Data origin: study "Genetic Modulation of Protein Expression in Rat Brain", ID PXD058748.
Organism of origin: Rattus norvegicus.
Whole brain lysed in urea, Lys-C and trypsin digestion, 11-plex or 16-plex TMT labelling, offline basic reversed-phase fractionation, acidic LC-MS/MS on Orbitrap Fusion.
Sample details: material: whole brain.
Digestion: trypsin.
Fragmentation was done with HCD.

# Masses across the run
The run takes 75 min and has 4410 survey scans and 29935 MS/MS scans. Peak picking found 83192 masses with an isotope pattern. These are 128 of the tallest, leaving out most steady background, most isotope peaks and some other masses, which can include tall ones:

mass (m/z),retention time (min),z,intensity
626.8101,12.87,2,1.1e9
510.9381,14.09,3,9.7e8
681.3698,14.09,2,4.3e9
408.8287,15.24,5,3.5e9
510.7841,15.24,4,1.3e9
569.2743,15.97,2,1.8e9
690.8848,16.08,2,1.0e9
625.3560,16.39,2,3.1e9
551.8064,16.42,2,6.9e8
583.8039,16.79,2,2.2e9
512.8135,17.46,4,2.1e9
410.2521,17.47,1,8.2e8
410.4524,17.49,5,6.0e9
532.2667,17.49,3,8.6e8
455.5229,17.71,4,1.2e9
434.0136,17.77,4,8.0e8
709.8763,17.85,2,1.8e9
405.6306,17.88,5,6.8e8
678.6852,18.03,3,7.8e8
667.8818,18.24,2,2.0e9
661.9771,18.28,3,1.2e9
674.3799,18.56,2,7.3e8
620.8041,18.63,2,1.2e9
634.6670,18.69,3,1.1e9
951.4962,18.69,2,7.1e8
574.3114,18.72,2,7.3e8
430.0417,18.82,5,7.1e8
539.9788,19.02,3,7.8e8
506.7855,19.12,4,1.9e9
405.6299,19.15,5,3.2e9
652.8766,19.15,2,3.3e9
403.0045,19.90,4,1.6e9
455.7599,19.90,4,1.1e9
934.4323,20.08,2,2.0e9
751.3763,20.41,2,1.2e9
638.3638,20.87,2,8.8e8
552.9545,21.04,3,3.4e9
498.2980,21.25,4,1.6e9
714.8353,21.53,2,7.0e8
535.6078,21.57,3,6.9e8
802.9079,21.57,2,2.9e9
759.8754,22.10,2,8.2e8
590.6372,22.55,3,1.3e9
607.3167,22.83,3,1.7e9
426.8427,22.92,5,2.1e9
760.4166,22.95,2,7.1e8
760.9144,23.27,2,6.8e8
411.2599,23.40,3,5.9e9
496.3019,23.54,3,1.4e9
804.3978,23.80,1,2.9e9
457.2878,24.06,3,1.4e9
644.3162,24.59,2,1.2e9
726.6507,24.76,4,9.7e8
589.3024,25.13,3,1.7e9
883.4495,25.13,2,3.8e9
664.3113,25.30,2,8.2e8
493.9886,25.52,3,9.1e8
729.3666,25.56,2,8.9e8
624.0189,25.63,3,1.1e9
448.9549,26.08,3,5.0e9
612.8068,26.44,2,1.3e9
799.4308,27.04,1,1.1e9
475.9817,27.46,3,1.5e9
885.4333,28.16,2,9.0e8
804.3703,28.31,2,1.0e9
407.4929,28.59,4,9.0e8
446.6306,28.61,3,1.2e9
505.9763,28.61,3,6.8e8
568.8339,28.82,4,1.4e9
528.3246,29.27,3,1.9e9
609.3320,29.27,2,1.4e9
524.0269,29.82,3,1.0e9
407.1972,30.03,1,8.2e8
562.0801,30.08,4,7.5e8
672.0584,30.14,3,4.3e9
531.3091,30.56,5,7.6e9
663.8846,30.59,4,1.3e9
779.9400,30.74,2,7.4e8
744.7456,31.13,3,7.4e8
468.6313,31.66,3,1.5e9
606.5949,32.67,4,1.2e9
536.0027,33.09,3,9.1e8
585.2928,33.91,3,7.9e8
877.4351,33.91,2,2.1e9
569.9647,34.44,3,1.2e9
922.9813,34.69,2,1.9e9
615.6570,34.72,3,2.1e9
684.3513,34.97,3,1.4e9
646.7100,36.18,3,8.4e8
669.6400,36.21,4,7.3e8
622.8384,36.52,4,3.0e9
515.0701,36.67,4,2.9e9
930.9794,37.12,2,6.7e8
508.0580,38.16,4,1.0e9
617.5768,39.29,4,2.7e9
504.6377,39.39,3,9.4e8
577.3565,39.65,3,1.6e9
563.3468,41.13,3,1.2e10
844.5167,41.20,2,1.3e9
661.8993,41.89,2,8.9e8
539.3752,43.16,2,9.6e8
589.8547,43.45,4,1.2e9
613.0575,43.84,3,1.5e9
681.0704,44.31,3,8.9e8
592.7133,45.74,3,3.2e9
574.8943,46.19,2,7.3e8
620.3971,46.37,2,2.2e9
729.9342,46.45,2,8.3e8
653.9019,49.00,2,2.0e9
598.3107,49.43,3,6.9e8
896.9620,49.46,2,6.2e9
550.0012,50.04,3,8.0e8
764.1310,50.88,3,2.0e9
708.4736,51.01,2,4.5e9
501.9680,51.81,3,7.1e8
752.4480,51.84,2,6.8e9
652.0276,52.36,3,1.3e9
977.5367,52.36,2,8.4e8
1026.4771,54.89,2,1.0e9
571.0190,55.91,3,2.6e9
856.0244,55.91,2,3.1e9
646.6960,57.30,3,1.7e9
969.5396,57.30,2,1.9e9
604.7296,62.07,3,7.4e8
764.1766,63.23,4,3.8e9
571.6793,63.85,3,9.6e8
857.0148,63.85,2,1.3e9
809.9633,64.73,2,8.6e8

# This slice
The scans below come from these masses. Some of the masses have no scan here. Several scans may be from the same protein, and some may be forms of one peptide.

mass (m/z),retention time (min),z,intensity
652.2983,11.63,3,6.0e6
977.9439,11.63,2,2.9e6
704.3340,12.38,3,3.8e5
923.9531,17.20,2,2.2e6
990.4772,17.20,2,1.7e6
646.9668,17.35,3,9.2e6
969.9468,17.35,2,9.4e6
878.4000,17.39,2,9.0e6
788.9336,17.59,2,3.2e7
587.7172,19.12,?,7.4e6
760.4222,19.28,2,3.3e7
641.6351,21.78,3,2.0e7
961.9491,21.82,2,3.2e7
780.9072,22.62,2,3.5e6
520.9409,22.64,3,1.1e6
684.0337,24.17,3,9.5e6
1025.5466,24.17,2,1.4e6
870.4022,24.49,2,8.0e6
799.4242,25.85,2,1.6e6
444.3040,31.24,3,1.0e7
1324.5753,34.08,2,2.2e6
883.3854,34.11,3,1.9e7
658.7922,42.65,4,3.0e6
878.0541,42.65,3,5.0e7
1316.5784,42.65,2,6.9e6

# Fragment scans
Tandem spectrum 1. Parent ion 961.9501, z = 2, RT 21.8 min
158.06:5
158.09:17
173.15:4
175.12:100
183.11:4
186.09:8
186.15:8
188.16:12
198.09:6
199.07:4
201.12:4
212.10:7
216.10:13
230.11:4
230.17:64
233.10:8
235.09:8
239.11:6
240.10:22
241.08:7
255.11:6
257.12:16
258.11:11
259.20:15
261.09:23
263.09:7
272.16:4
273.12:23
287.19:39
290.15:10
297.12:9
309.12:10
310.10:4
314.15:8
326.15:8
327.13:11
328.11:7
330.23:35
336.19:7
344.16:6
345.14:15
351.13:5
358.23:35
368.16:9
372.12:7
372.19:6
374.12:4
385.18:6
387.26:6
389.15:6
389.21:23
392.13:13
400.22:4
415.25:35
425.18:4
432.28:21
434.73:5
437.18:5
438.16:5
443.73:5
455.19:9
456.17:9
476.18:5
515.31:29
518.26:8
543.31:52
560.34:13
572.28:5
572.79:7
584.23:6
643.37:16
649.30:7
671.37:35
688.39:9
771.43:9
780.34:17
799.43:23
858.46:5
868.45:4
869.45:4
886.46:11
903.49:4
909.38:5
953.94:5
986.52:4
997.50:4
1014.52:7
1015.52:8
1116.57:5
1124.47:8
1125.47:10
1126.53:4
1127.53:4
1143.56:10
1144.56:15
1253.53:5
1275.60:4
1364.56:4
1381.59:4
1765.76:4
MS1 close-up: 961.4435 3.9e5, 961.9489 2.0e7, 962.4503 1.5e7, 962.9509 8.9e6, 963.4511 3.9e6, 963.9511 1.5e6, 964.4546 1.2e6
Ranked matches: {"[TMT6plex]-GAGQQQSQEMMEVDR": 0.99}
Source protein: Protein phosphatase 1 regulatory subunit 7 (Ppp1r7, Q5HZV9)
Peak assignments:
175.12 → y1
230.17 → whole tag
543.31 → b4
287.19 → b1
415.25 → b3
671.37 → b5
358.23 → b2
330.23 → a2
515.31 → a4
389.21 → y3
273.12 → y2-NH3
799.43 → b6
261.09 → int(EM)
240.10 → int(QE-H2O)
158.09 → y1-NH3
780.34 → y6
643.37 → a5
257.12 → int(QQ)
345.14 → int(SQE)
259.20 → a1
216.10 → int(QS)
392.13 → int(EMM)
327.13 → int(SQE-H2O)
886.46 → b7
258.11 → int(QE)
290.15 → y2
1125.47 → y9 M+1
1143.56 → b9
771.43 → a6
326.15 → int(QQS-H2O)
518.26 → y4
233.10 → int(EM-CO)
1015.52 → b8 M+1
186.09 → int(GQ)
235.09 → int(MM-CO)
314.15 → int(GQQ)
1124.47 → y9
649.30 → y5
1014.52 → b8
263.09 → int(MM)
344.16 → int(QQS)
387.26 → a3
389.15 → int(QEM)
385.18 → int(QQQ)
372.19 → y3-NH3
198.09 → int(QS-H2O)
476.18 → int(SQEM)
909.38 → y7
858.46 → a7
374.12 → int(EMM-H2O)
230.11 → int(QE-CO)
869.45 → b7-H2O M+1
1127.53 → b9-NH3 M+1
986.52 → a8
1126.53 → b9-NH3
868.45 → b7-H2O
997.50 → b8-NH3

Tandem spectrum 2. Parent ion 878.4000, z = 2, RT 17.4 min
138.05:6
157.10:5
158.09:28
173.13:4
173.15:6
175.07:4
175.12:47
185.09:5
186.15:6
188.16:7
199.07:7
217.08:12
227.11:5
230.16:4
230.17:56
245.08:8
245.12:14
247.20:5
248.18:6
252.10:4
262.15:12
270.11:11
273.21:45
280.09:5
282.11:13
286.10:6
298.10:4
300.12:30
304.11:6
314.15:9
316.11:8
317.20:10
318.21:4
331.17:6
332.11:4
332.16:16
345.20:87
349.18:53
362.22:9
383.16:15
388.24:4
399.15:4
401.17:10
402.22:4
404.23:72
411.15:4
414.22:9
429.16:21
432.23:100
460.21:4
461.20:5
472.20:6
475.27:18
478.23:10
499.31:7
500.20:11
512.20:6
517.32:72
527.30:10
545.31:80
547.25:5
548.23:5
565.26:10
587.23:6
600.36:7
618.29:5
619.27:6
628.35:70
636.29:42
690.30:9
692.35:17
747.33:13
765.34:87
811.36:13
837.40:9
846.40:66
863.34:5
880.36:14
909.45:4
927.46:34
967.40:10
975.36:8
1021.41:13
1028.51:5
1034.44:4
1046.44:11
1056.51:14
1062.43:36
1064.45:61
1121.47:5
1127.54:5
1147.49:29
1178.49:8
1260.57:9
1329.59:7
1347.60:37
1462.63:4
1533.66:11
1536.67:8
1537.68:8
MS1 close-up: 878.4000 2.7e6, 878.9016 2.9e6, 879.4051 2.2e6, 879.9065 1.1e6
Ranked matches: {"[TMT6plex]-DSLM[Oxidation]PSDEASESSR": 0.99}
Source protein: Voltage-dependent L-type calcium channel subunit beta-3 (Cacnb3, P54287)
Peak assignments:
432.23 → b2
765.34 → y7
345.20 → b1
545.31 → b3
517.32 → a3
404.23 → a2
628.35 → b4-CH4SO
846.40 → precursor-CH4SO++
1064.45 → y10
230.17 → whole tag
349.18 → y3
175.12 → y1
636.29 → y6
1347.60 → y13-CH4SO
927.46 → b7-CH4SO
300.12 → int(PSD)
1147.49 → y11-CH4SO
158.09 → y1-NH3
429.16 → int(PSDE)
692.35 → b4
332.16 → y3-NH3
880.36 → y8
1056.51 → b8-CH4SO
245.12 → y2-NH3
747.33 → y7-H2O
282.11 → int(PSD-H2O)
262.15 → y2
217.08 → int(SE)
1046.44 → y10-H2O
500.20 → int(PSDEA)
967.40 → y9
527.30 → b3-H2O
478.23 → y4
317.20 → a1
565.26 → y5
1260.57 → b10-H2O
414.22 → b2-H2O
316.11 → int(DEA)
245.08 → int(DE)
199.07 → int(SE-H2O)
304.11 → int(SES)
286.10 → int(SES-H2O)
331.17 → y3-H2O
587.23 → int(PSDEAS)
619.27 → y6-NH3
461.20 → y4-NH3
1127.54 → b9-CH4SO
185.09 → int(PS)
863.34 → y8-NH3
547.25 → y5-H2O
157.10 → int(PS-CO)
548.23 → y5-NH3
618.29 → y6-H2O
175.07 → int(SS)
298.10 → int(DEA-H2O)
460.21 → y4-H2O
332.11 → int(SDE)

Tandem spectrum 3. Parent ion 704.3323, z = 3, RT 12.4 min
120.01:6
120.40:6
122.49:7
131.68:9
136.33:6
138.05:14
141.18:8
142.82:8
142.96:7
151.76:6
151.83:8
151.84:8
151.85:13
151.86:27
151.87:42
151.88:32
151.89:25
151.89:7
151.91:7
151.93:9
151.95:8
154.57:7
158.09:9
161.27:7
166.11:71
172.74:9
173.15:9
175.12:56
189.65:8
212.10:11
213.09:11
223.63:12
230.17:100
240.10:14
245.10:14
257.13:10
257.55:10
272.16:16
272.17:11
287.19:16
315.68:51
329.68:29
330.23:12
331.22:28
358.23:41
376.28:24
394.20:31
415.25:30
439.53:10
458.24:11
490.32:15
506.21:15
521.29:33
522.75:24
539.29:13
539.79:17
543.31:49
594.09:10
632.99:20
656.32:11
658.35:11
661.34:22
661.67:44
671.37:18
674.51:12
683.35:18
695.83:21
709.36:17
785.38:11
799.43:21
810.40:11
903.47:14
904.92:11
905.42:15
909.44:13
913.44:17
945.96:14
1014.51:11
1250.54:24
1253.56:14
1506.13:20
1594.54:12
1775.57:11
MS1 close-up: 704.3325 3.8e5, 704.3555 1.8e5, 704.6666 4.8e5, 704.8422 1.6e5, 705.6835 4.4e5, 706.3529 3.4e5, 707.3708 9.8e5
Against scan 1, the neutral mass is about 188.09 Da heavier. Recurring here: scan 1's b1, b2, b3, b4, b5, b6, b8 and y1.
Ranked matches: {"[TMT6plex]-GAGQQQSQEM[Oxidation]M[Oxidation]EVDRR": 0.99}
Source protein: Protein phosphatase 1 regulatory subunit 7 (Ppp1r7, Q5HZV9)
Peak assignments:
230.17 → whole tag
166.11 → y2++
175.12 → y1
543.31 → b4
358.23 → b2
415.25 → b3
331.22 → y2
799.43 → b6
671.37 → b5
287.19 → b1
330.23 → a2
223.63 → y3++
1014.51 → b8
257.13 → int(AGQ)
158.09 → y1-NH3

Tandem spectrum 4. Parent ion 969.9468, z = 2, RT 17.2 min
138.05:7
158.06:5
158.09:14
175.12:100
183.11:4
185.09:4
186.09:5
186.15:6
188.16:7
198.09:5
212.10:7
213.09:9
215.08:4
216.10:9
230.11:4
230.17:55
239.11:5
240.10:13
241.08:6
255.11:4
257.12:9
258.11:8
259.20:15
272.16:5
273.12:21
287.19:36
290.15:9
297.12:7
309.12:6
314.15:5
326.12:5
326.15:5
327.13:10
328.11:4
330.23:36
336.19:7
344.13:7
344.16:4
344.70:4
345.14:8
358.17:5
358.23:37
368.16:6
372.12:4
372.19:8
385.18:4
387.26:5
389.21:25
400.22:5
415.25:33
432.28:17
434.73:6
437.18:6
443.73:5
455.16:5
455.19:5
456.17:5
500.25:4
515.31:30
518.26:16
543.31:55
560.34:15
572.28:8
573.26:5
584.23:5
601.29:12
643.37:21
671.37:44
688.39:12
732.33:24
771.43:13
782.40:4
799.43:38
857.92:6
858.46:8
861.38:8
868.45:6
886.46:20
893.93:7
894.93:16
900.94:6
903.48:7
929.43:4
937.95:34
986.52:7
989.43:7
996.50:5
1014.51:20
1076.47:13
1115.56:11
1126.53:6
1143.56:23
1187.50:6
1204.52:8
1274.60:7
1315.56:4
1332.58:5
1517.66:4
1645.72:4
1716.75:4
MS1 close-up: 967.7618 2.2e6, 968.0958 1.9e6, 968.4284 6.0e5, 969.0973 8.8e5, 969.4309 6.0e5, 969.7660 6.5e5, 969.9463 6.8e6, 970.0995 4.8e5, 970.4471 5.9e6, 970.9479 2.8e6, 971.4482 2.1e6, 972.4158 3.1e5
Relative to scan 1, this peptide measures about 15.99 Da heavier. Shared peaks include scan 1's b6, b7, b8, b9, y1, y2, y3 and y4.
Ranked matches: {"[TMT6plex]-GAGQQQSQEMM[Oxidation]EVDR": 0.90, "[TMT6plex]-GAGQQQSQEM[Oxidation]MEVDR": 0.10}
Localization is not certain.
Source protein: Protein phosphatase 1 regulatory subunit 7 (Ppp1r7, Q5HZV9)
Peak assignments, taking the likeliest candidate:
175.12 → y1
230.17 → whole tag
543.31 → b4
671.37 → b5
799.43 → b6
358.23 → b2
330.23 → a2
287.19 → b1
937.95 → precursor-CH4SO++
415.25 → b3
515.31 → a4
389.21 → y3
732.33 → y6-CH4SO
1143.56 → b9
273.12 → y2-NH3
643.37 → a5
886.46 → b7
1014.51 → b8
518.26 → y4
259.20 → a1
158.09 → y1-NH3
240.10 → int(QE-H2O)
771.43 → a6
1076.47 → y9-CH4SO
601.29 → y5-CH4SO
1115.56 → a9
327.13 → int(SQE-H2O)
257.12 → int(QQ)
216.10 → int(QS)
290.15 → y2
258.11 → int(QE)
861.38 → y7-CH4SO
372.19 → y3-NH3
345.14 → int(SQE)
858.46 → a7
1204.52 → y10-CH4SO
1274.60 → b10
989.43 → y8-CH4SO
986.52 → a8
1126.53 → b9-NH3
868.45 → b7-H2O
387.26 → a3
996.50 → b8-H2O
1332.58 → y11-CH4SO
326.15 → int(QQS-H2O)
314.15 → int(GQQ)
186.09 → int(GQ)
198.09 → int(QS-H2O)
344.16 → int(QQS)
500.25 → y4-H2O
782.40 → b6-NH3
230.11 → int(QE-CO)
1517.66 → y13-CH4SO
385.18 → int(QQQ)

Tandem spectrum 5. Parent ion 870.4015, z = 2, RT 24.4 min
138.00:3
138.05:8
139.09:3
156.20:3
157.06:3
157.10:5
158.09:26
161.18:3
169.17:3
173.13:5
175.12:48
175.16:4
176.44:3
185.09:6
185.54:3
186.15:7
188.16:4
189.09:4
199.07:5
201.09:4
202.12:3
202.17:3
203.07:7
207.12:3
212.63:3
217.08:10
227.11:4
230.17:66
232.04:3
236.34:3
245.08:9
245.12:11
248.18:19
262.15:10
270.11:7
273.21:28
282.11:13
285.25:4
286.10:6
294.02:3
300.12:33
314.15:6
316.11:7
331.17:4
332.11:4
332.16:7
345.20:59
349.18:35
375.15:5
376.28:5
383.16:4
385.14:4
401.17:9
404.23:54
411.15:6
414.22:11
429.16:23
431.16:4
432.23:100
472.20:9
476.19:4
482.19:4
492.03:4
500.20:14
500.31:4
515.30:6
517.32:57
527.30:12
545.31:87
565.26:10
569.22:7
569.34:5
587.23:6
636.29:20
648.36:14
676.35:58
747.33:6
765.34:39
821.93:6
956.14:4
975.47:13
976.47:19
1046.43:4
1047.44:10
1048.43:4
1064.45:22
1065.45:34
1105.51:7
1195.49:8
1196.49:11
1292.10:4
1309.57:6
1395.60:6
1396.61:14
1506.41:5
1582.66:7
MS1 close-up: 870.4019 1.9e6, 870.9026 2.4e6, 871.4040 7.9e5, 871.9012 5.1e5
Against scan 2, this peptide measures about 16.00 Da lighter. The peaks in common include scan 2's b3, y1, y2, y3, y5, y6, y7 and y10. Shifted by that mass: that scan's b4 to 676.35.
Ranked matches: {"[TMT6plex]-DSLMPSDEASESSR": 0.99}
Source protein: Voltage-dependent L-type calcium channel subunit beta-3 (Cacnb3, P54287)
Peak assignments:
432.23 → b2
545.31 → b3
230.17 → whole tag
345.20 → b1
676.35 → b4
517.32 → a3
404.23 → a2
175.12 → y1
765.34 → y7
349.18 → y3
300.12 → int(PSD)
158.09 → y1-NH3
429.16 → int(PSDE)
1064.45 → y10
636.29 → y6
500.20 → int(PSDEA)
648.36 → a4
975.47 → b7
282.11 → int(PSD-H2O)
527.30 → b3-H2O
245.12 → y2-NH3
1196.49 → y11 M+1
414.22 → b2-H2O
262.15 → y2
217.08 → int(SE)
565.26 → y5
245.08 → int(DE)
1195.49 → y11
332.16 → y3-NH3
203.07 → int(SD)
316.11 → int(DEA)
1395.60 → y13
747.33 → y7-H2O
185.09 → int(PS)
587.23 → int(PSDEAS)
157.10 → int(PS-CO)
199.07 → int(SE-H2O)
375.15 → int(ASES)
331.17 → y3-H2O
431.16 → int(MPSD)
332.11 → int(SDE)
201.09 → int(EA)
1046.43 → y10-H2O
189.09 → int(SE-CO)

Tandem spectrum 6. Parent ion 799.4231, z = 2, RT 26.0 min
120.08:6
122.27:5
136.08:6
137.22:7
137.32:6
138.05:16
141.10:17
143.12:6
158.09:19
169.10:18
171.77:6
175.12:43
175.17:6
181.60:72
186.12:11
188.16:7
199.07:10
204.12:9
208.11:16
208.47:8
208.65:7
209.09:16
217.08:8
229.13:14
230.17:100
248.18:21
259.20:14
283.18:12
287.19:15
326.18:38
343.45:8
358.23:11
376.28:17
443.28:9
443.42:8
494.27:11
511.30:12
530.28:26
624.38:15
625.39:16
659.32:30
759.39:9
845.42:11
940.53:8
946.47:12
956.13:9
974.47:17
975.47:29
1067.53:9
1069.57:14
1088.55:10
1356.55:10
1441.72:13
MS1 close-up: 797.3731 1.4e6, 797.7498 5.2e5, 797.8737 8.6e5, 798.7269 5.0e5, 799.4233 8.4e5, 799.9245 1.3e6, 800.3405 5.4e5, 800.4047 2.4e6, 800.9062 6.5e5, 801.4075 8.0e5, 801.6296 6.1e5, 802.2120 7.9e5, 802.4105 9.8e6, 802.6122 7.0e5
Ranked matches: {"[TMT6plex]-GAGDEVSELPAPAR": 0.99}
Source protein: CACN subunit beta associated regulatory protein (Cbarp, F1MAS1)
Peak assignments:
230.17 → whole tag
175.12 → y1
326.18 → y3-NH3
659.32 → b5
530.28 → b4
158.09 → y1-NH3
974.47 → b8
287.19 → b1
624.38 → y6
229.13 → y2-NH3
259.20 → a1
511.30 → y5
946.47 → a8
358.23 → b2
845.42 → b7
494.27 → y5-NH3

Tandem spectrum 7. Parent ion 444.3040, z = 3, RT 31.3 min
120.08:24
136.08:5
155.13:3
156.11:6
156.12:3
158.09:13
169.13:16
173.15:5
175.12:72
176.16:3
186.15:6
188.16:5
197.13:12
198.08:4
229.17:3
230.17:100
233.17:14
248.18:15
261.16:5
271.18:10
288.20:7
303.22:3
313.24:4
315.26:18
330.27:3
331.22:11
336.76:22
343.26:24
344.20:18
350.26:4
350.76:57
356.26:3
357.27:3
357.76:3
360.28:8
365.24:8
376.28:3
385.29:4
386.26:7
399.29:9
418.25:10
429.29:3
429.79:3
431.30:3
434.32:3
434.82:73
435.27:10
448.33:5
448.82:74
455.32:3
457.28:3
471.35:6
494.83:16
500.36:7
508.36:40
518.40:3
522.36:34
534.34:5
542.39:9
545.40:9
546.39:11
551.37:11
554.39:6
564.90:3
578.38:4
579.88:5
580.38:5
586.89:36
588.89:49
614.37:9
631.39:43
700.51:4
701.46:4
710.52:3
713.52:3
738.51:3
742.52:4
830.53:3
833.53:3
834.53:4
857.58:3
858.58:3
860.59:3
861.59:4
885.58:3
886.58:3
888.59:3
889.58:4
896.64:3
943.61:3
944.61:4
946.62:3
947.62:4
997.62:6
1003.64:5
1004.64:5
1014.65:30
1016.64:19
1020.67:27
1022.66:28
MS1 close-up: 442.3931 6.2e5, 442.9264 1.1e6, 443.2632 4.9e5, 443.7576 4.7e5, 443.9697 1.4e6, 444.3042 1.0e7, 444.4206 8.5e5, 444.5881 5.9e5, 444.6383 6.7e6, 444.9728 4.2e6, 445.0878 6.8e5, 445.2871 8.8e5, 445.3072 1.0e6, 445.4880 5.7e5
Ranked matches: {"[TMT6plex]-LK[TMT6plex]PVFIR": 0.99}
Source protein: Microfibrillar-associated protein 1A (Mfap1a, D4ACM9)
Peak assignments:
230.17 → whole tag
448.82 → b4++
175.12 → y1
350.76 → b2++
631.39 → y5
522.36 → b5++
120.08 → imm. F
343.26 → b1
315.26 → a1
344.20 → int(PVF)
494.83 → y6++
158.09 → y1-NH3
418.25 → y3-NH3
271.18 → y2-NH3
435.27 → y3
399.29 → b3++
614.37 → y5-NH3
288.20 → y2
554.39 → int(K[TMT6plex]PV)
534.34 → y4
700.51 → b2
701.46 → int(K[TMT6plex]PVF)
457.28 → int(PVFI)
896.64 → b4

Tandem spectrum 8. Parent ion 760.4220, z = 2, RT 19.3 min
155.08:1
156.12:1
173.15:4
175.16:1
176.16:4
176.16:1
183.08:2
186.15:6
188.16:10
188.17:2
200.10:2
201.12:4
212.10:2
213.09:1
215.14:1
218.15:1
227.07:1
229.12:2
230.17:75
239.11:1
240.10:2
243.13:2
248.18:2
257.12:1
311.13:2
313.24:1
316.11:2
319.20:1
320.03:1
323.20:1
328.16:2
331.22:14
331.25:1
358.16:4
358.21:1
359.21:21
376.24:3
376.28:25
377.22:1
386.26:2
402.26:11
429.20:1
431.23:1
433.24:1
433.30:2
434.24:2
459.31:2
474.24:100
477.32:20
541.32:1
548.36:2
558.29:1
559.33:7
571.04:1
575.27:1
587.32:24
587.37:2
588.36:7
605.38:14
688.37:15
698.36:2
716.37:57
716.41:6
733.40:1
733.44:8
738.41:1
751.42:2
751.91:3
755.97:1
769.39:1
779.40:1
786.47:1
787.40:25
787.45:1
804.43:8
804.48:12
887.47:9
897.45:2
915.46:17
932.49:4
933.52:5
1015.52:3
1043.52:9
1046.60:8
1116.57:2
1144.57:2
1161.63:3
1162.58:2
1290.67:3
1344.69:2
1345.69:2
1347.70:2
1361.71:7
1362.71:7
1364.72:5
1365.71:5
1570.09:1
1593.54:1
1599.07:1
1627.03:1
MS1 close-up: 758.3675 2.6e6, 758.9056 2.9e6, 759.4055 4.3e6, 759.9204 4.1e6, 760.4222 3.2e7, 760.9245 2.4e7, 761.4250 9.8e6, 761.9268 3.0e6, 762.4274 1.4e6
Ranked matches: {"[TMT6plex]-EDLEAQQTK[TMT6plex]": 0.99}
Source protein: Mitochondrial potassium channel (Ccdc51, Q5PPN7)
Peak assignments:
474.24 → b2
230.17 → whole tag
716.37 → b4
787.40 → b5
376.28 → y1
587.32 → b3
359.21 → b1
477.32 → y2
915.46 → b6
688.37 → a4
331.22 → a1
605.38 → y3
804.48 → y5
1043.52 → b7
887.47 → a6
733.44 → y4
1046.60 → y7
559.33 → a3
588.36 → y3-NH3
716.41 → y4-NH3
933.52 → y6
201.12 → int(DL-CO)
358.16 → int(DLE)
751.91 → precursor-NH3++
1161.63 → y8
1015.52 → a7
229.12 → int(DL)
200.10 → int(AQ)
587.37 → y3-H2O
751.42 → precursor-H2O++
897.45 → b6-H2O
243.13 → int(LE)
1144.57 → b8
698.36 → b4-H2O
1116.57 → a8
459.31 → y2-H2O
328.16 → int(AQQ)
429.20 → int(DLEA)
787.45 → y5-NH3
769.39 → b5-H2O
786.47 → y5-H2O
257.12 → int(QQ)
215.14 → int(LE-CO)

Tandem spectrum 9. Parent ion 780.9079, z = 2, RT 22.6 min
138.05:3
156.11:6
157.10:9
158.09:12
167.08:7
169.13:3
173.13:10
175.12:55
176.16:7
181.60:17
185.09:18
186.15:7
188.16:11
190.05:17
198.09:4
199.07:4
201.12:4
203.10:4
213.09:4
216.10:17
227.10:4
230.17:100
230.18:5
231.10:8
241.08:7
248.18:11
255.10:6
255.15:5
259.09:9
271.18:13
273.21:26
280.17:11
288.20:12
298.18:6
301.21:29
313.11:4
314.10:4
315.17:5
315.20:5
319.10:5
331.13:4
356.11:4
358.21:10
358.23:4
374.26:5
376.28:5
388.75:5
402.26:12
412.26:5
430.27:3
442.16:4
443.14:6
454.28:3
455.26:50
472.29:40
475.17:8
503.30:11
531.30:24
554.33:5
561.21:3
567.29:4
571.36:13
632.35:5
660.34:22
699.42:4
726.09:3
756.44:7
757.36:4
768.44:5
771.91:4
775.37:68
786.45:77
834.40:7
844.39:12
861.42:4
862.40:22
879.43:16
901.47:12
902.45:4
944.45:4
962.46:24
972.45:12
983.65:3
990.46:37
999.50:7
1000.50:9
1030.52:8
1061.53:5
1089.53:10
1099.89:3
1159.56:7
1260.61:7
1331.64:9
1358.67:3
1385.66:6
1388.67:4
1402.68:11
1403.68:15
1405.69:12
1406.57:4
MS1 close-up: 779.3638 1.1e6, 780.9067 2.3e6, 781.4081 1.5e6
Ranked matches: {"[TMT6plex]-ATEEDSQVPSIR": 0.99}
Source protein: Polypeptide N-acetylgalactosaminyltransferase 1 (Galnt1, Q10473)
Peak assignments:
230.17 → whole tag
786.45 → y7
775.37 → b5
175.12 → y1
455.26 → y4-NH3
472.29 → y4
990.46 → b7
301.21 → b1
273.21 → a1
962.46 → a7
531.30 → b3
660.34 → b4
862.40 → b6
185.09 → int(PS)
216.10 → int(SQ)
271.18 → y2-NH3
571.36 → y5
158.09 → y1-NH3
844.39 → b6-H2O
402.26 → b2
972.45 → b7-H2O
288.20 → y2
901.47 → y8
503.30 → a3
280.17 → int(PSI-H2O)
173.13 → int(SI-CO)
358.21 → y3-NH3
1089.53 → b8
157.10 → int(PS-CO)
259.09 → int(EE)
231.10 → int(TE)
1030.52 → y9
475.17 → int(TEED)
167.08 → int(PS-H2O)
834.40 → a6
241.08 → int(EE-H2O)
1260.61 → y11
1159.56 → y10
298.18 → int(PSI)
632.35 → a4
374.26 → a2
768.44 → y7-H2O
554.33 → y5-NH3
1061.53 → a8
315.17 → int(SQV)
213.09 → int(TE-H2O)
699.42 → y6
201.12 → int(SI)
313.11 → int(DSQ-H2O)
331.13 → int(DSQ)
771.91 → precursor-H2O++
198.09 → int(SQ-H2O)
203.10 → int(TE-CO)
757.36 → b5-H2O
454.28 → y4-H2O

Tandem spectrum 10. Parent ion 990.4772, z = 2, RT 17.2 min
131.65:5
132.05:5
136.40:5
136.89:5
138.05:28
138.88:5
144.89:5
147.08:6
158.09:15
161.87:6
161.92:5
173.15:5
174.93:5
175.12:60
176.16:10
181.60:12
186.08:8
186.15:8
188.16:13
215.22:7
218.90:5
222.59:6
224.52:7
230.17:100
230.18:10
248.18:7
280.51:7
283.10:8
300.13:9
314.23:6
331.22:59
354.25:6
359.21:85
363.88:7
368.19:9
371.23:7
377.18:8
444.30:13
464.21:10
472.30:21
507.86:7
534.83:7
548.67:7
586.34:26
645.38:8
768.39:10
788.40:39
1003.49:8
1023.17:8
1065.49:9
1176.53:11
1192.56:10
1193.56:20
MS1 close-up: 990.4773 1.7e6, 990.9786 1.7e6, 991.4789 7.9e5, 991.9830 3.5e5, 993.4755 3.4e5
Ranked matches: {"[TMT6plex]-EINSDQSTQGNISSDR": 0.99}
Source protein: Sister chromatid cohesion protein PDS5 homolog A (Pds5a, A4L9P7)
Peak assignments:
230.17 → whole tag
359.21 → b1
175.12 → y1
331.22 → a1
788.40 → b5
586.34 → b3
472.30 → b2
158.09 → y1-NH3
444.30 → a2
464.21 → y4
1192.56 → y11
300.13 → int(QGN)
1003.49 → b7
377.18 → y3

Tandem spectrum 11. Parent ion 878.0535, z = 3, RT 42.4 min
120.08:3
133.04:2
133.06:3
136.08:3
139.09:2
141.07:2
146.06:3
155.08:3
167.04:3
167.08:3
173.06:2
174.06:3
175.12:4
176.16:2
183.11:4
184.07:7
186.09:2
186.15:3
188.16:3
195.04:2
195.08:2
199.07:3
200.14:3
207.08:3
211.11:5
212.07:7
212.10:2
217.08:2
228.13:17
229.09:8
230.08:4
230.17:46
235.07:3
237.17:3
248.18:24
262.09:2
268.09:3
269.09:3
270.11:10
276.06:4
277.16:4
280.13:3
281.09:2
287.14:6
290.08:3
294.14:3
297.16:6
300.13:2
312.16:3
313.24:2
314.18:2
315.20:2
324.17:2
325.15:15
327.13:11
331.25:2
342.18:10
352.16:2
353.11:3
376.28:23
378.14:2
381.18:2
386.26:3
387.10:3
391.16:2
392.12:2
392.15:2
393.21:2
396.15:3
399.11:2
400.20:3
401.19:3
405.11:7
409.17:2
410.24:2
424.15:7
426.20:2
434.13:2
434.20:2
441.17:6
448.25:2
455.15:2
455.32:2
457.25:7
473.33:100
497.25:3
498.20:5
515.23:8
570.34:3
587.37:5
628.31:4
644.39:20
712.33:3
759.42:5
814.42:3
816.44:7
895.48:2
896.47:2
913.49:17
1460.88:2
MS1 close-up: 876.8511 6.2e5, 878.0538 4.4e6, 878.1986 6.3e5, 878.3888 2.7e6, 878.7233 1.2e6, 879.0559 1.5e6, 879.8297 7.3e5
Ranked matches: {"[Acetyl]-MLNNLTDC[Carbamidomethyl]EDGDGGANPGDGNPK[TMT6plex]": 0.99}
Source protein: Isoform 2 of Solute carrier family 12 member 5 (Slc12a5, Q63633-2) (or a close relative)
Peak assignments:
473.33 → y2
230.17 → whole tag
376.28 → y1
644.39 → y4
913.49 → y7
228.13 → int(LN)
327.13 → int(PGDG)
270.11 → int(PGD)
342.18 → int(LNN)
229.09 → int(NN)
515.23 → b4
816.44 → y6
457.25 → y7++
405.11 → int(DC[Carbamidomethyl]E)
441.17 → int(PGDGN)
287.14 → b2
498.20 → b4-NH3
759.42 → y5
587.37 → y3
628.31 → b5
276.06 → int(DC[Carbamidomethyl])
230.08 → int(GDG)
174.06 → b1
146.06 → a1
290.08 → int(C[Carbamidomethyl]E)
387.10 → int(DC[Carbamidomethyl]E-H2O)
401.19 → b3
155.08 → int(PG)
570.34 → y3-NH3
200.14 → int(LN-CO)
237.17 → y2++
199.07 → int(TD-H2O)
712.33 → b6-NH3
896.47 → y7-NH3
133.04 → imm. C(cam)
173.06 → int(DG)
895.48 → y7-H2O
300.13 → int(GGAN)
262.09 → int(C[Carbamidomethyl]E-CO)
212.10 → int(NP)
217.08 → int(TD)
186.09 → int(AN)
448.25 → y7-H2O++
455.32 → y2-H2O

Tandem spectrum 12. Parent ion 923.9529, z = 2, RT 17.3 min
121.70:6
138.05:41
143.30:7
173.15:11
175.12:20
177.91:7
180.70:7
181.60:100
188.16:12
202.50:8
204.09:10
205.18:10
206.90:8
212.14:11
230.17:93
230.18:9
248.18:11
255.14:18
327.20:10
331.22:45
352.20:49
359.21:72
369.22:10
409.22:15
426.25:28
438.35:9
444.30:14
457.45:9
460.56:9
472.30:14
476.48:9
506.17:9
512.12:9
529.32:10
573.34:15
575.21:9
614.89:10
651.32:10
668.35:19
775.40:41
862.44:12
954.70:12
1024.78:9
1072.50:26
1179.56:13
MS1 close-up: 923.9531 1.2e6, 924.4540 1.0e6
Ranked matches: {"[TMT6plex]-ELTSDSSTENQGPPR": 0.99}
Source protein: CTTNBP2 N-terminal like (Cttnbp2nl, A0ABK0LXY2)
Peak assignments:
230.17 → whole tag
359.21 → b1
352.20 → y3-NH3
331.22 → a1
775.40 → b5
426.25 → y4
1072.50 → y10
175.12 → y1
668.35 → y6
255.14 → y2-NH3
409.22 → y4-NH3
573.34 → b3
472.30 → b2
444.30 → a2
1179.56 → b9
862.44 → b6
369.22 → y3
651.32 → y6-NH3

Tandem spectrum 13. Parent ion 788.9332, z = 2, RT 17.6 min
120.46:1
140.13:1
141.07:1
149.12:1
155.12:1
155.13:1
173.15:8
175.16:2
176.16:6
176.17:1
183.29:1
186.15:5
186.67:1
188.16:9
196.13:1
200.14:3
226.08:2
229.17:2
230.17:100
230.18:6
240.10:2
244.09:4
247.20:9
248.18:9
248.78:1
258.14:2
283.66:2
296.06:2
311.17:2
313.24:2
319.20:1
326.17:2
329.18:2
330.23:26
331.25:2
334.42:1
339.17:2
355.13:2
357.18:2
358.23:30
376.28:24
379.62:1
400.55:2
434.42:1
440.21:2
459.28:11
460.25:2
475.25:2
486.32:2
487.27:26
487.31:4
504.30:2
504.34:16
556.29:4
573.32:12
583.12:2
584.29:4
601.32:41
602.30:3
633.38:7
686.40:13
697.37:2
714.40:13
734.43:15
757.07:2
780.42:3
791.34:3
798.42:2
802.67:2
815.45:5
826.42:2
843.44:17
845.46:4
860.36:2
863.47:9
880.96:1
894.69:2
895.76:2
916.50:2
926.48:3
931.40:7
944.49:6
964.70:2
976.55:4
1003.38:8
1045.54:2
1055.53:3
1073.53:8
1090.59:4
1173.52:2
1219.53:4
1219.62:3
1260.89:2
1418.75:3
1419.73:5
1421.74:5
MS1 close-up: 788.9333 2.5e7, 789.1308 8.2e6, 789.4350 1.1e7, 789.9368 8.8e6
Ranked matches: {"[TMT6plex]-QENIETEQK[TMT6plex]": 0.99}
Source protein: Kinesin heavy chain isoform 5A (Kif5a, Q6QLM7)
Peak assignments:
230.17 → whole tag
601.32 → b3
358.23 → b1
330.23 → a1
487.27 → b2
376.28 → y1
843.44 → b5
504.34 → y2
734.43 → y4
686.40 → a4
714.40 → b4
573.32 → a3
459.28 → a2
863.47 → y5
1073.53 → b7
633.38 → y3
944.49 → b6
815.45 → a5
1090.59 → y7
487.31 → y2-NH3
976.55 → y6
584.29 → b3-NH3
845.46 → y5-H2O
244.09 → int(EN)
926.48 → b6-H2O
1055.53 → b7-H2O
780.42 → precursor-NH3++
916.50 → a6
357.18 → int(ENI)
1045.54 → a7
339.17 → int(ENI-H2O)
486.32 → y2-H2O
697.37 → b4-NH3
226.08 → int(EN-H2O)
826.42 → b5-NH3

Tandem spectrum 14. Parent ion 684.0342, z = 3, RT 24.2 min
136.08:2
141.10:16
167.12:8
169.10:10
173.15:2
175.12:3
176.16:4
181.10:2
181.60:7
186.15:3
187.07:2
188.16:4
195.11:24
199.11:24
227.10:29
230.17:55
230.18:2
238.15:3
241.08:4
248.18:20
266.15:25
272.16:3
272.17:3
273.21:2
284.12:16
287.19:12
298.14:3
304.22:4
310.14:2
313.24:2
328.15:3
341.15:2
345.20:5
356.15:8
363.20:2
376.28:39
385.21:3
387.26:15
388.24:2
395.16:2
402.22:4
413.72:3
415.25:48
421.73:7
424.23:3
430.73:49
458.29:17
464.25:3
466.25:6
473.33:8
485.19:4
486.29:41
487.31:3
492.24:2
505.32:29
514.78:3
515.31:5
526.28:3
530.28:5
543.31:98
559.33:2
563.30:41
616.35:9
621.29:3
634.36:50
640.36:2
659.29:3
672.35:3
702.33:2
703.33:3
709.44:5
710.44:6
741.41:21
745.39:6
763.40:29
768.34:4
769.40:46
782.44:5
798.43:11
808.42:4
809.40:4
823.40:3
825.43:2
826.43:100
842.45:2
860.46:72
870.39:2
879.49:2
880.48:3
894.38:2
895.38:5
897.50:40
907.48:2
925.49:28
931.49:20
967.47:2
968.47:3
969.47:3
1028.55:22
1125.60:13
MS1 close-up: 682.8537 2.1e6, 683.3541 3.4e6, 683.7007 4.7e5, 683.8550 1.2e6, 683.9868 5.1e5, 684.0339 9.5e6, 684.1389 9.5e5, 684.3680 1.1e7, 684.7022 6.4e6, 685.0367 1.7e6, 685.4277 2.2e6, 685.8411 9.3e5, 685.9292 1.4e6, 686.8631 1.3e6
Ranked matches: {"[TMT6plex]-GQAGPEGVPPAPEEEK[TMT6plex]": 0.99}
Source protein: Hypoxia up-regulated protein 1 (Hyou1, A0A8J8XLC6)
Peak assignments:
826.43 → b7
543.31 → b4
860.46 → y5
230.17 → whole tag
634.36 → y3
430.73 → y5++
415.25 → b2
769.40 → b6
486.29 → b3
563.30 → y8++
897.50 → a8
376.28 → y1
505.32 → y2
763.40 → y4
227.10 → int(PE)
925.49 → b8
266.15 → int(PPA)
199.11 → int(PE-CO)
195.11 → int(PP)
1028.55 → y7
741.41 → a6
931.49 → y6
458.29 → a3
141.10 → int(PA-CO)
284.12 → int(GPE)
387.26 → a2
1125.60 → y8
287.19 → b1
798.43 → a7
169.10 → int(PA)
616.35 → y3-H2O
167.12 → int(PP-CO)
356.15 → int(PEE)
421.73 → y5-H2O++
745.39 → y4-H2O
466.25 → y6++
515.31 → a4
808.42 → b7-H2O
809.40 → b7-NH3
485.19 → int(PEEE)
621.29 → int(PPAPEE)
514.78 → y7++
298.14 → int(APE)
487.31 → y2-H2O
526.28 → b4-NH3
363.20 → int(PPAP)
640.36 → b5
341.15 → int(GPEG)
842.45 → y5-H2O
492.24 → int(PPAPE)
187.07 → int(EG)
907.48 → b8-H2O

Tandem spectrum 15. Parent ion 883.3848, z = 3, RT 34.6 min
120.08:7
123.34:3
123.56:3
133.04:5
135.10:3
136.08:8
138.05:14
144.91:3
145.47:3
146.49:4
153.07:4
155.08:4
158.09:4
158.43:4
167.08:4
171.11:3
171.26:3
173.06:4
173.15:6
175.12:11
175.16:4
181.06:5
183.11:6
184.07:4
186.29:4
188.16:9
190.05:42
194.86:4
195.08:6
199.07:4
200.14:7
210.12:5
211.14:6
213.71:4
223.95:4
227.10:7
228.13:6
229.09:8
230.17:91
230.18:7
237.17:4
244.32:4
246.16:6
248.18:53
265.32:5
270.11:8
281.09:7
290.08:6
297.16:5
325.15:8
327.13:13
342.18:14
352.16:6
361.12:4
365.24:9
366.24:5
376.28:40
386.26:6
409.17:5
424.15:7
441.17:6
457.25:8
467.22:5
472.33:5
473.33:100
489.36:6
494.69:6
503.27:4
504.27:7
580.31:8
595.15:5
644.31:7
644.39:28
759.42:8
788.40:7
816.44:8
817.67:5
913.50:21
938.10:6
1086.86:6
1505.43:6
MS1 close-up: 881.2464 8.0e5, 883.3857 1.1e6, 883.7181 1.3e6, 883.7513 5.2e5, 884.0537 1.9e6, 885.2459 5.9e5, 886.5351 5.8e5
Relative to scan 11, the neutral mass is about 15.99 Da heavier. Recurring here: scan 11's y1, y2, y2++, y4, y5, y6, y7 and y7++. Shifted by that mass: that scan's b1 to 190.05, b5 to 644.31.
Ranked matches: {"[Acetyl]-M[Oxidation]LNNLTDC[Carbamidomethyl]EDGDGGANPGDGNPK[TMT6plex]": 0.90}
Source protein: Isoform 2 of Solute carrier family 12 member 5 (Slc12a5, Q63633-2) (or a close relative)
Peak assignments:
473.33 → y2
230.17 → whole tag
190.05 → b1
376.28 → y1
644.39 → y4
913.50 → y7
342.18 → int(LNN)
327.13 → int(PGDG)
816.44 → y6
270.11 → int(PGD)
759.42 → y5
457.25 → y7++
580.31 → b5-CH4SO
644.31 → b5
441.17 → int(PGDGN)
467.22 → b4-CH4SO
133.04 → imm. C(cam)
237.17 → y2++

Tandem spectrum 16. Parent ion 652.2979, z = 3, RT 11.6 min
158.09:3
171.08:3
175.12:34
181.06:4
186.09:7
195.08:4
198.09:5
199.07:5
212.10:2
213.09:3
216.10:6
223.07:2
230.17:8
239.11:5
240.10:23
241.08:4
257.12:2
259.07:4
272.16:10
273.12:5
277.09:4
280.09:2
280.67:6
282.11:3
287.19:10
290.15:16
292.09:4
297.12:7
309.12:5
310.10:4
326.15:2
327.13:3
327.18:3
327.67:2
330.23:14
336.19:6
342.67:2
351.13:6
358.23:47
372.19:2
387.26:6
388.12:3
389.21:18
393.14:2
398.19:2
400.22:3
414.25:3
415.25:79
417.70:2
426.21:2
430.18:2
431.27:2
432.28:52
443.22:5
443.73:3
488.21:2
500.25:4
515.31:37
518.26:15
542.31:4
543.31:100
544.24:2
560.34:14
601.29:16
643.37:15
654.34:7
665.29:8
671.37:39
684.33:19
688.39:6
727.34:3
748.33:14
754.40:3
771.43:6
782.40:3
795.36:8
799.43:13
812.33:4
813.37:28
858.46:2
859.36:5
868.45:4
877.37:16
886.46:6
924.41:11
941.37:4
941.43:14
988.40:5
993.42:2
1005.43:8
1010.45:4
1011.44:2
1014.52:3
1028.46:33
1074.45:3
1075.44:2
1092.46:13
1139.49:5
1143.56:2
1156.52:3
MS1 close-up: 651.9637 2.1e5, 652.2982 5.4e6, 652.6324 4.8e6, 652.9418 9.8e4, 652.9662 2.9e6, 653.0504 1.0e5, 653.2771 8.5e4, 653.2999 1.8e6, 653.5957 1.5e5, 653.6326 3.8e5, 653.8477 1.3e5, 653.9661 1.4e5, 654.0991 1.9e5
Relative to scan 4, this peptide measures about 15.99 Da heavier. Recurring here: scan 4's b6, b7, b8, b9, y1, y2, y3 and y4.
Ranked matches: {"[TMT6plex]-GAGQQQSQEM[Oxidation]M[Oxidation]EVDR": 0.99}
Source protein: Protein phosphatase 1 regulatory subunit 7 (Ppp1r7, Q5HZV9)
Peak assignments:
543.31 → b4
415.25 → b3
358.23 → b2
671.37 → b5
515.31 → a4
175.12 → y1
389.21 → y3
290.15 → y2
877.37 → y7-CH4SO
601.29 → y5-CH4SO
518.26 → y4
643.37 → a5
330.23 → a2
748.33 → y6-CH4SO
1092.46 → y9-CH4SO
799.43 → b6
287.19 → b1
230.17 → whole tag
665.29 → y5
1005.43 → y8-CH4SO
654.34 → b5-NH3
186.09 → int(GQ)
886.46 → b7
387.26 → a3
771.43 → a6
216.10 → int(QS)
273.12 → y2-NH3
198.09 → int(QS-H2O)
812.33 → y6
500.25 → y4-H2O
277.09 → int(EM[Oxidation])
941.37 → y7
259.07 → int(EM[Oxidation]-H2O)
868.45 → b7-H2O
158.09 → y1-NH3
1014.52 → b8
782.40 → b6-NH3
257.12 → int(QQ)
372.19 → y3-NH3
858.46 → a7
1143.56 → b9

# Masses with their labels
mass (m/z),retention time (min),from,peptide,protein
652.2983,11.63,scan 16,[TMT6plex]-GAGQQQSQEM[Oxidation]M[Oxidation]EVDR,Ppp1r7
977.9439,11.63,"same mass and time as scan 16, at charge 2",[TMT6plex]-GAGQQQSQEM[Oxidation]M[Oxidation]EVDR,Ppp1r7
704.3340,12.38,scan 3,[TMT6plex]-GAGQQQSQEM[Oxidation]M[Oxidation]EVDRR,Ppp1r7
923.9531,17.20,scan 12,[TMT6plex]-ELTSDSSTENQGPPR,Cttnbp2nl
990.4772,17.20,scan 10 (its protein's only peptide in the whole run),[TMT6plex]-EINSDQSTQGNISSDR,Pds5a (rests on one peptide)
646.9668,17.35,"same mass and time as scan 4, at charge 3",[TMT6plex]-GAGQQQSQEMM[Oxidation]EVDR (site uncertain),Ppp1r7
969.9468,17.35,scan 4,[TMT6plex]-GAGQQQSQEMM[Oxidation]EVDR (site uncertain),Ppp1r7
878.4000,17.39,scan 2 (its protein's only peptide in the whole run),[TMT6plex]-DSLM[Oxidation]PSDEASESSR,Cacnb3 (rests on one peptide)
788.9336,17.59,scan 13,[TMT6plex]-QENIETEQK[TMT6plex],Kif5a
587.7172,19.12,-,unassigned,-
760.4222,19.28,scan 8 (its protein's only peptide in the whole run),[TMT6plex]-EDLEAQQTK[TMT6plex],Ccdc51 (rests on one peptide)
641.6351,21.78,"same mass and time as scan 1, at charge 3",[TMT6plex]-GAGQQQSQEMMEVDR,Ppp1r7
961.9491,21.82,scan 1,[TMT6plex]-GAGQQQSQEMMEVDR,Ppp1r7
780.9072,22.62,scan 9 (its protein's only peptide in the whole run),[TMT6plex]-ATEEDSQVPSIR,Galnt1 (rests on one peptide)
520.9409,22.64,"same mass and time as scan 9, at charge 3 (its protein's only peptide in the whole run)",[TMT6plex]-ATEEDSQVPSIR,Galnt1 (rests on one peptide)
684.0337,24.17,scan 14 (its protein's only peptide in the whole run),[TMT6plex]-GQAGPEGVPPAPEEEK[TMT6plex],Hyou1 (rests on one peptide)
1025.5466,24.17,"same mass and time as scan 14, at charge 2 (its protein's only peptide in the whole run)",[TMT6plex]-GQAGPEGVPPAPEEEK[TMT6plex],Hyou1 (rests on one peptide)
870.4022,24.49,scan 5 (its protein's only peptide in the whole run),[TMT6plex]-DSLMPSDEASESSR,Cacnb3 (rests on one peptide)
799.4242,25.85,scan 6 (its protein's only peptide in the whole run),[TMT6plex]-GAGDEVSELPAPAR,Cbarp (rests on one peptide)
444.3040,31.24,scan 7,[TMT6plex]-LK[TMT6plex]PVFIR,Mfap1a
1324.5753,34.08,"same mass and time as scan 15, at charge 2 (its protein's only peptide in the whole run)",[Acetyl]-M[Oxidation]LNNLTDC[Carbamidomethyl]EDGDGGANPGDGNPK[TMT6plex],Slc12a5 (or a close relative) (rests on one peptide)
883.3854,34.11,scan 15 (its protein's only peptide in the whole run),[Acetyl]-M[Oxidation]LNNLTDC[Carbamidomethyl]EDGDGGANPGDGNPK[TMT6plex],Slc12a5 (or a close relative) (rests on one peptide)
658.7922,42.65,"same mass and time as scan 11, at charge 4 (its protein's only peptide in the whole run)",[Acetyl]-MLNNLTDC[Carbamidomethyl]EDGDGGANPGDGNPK[TMT6plex],Slc12a5 (or a close relative) (rests on one peptide)
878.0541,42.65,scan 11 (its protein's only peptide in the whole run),[Acetyl]-MLNNLTDC[Carbamidomethyl]EDGDGGANPGDGNPK[TMT6plex],Slc12a5 (or a close relative) (rests on one peptide)
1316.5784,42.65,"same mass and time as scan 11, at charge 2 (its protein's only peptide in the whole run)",[Acetyl]-MLNNLTDC[Carbamidomethyl]EDGDGGANPGDGNPK[TMT6plex],Slc12a5 (or a close relative) (rests on one peptide)

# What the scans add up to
- Scans 1, 3, 4 and 16: 2 peptides of Protein phosphatase 1 regulatory subunit 7 (Ppp1r7, Q5HZV9). These scans cover residues 6-21 of its 360 residues.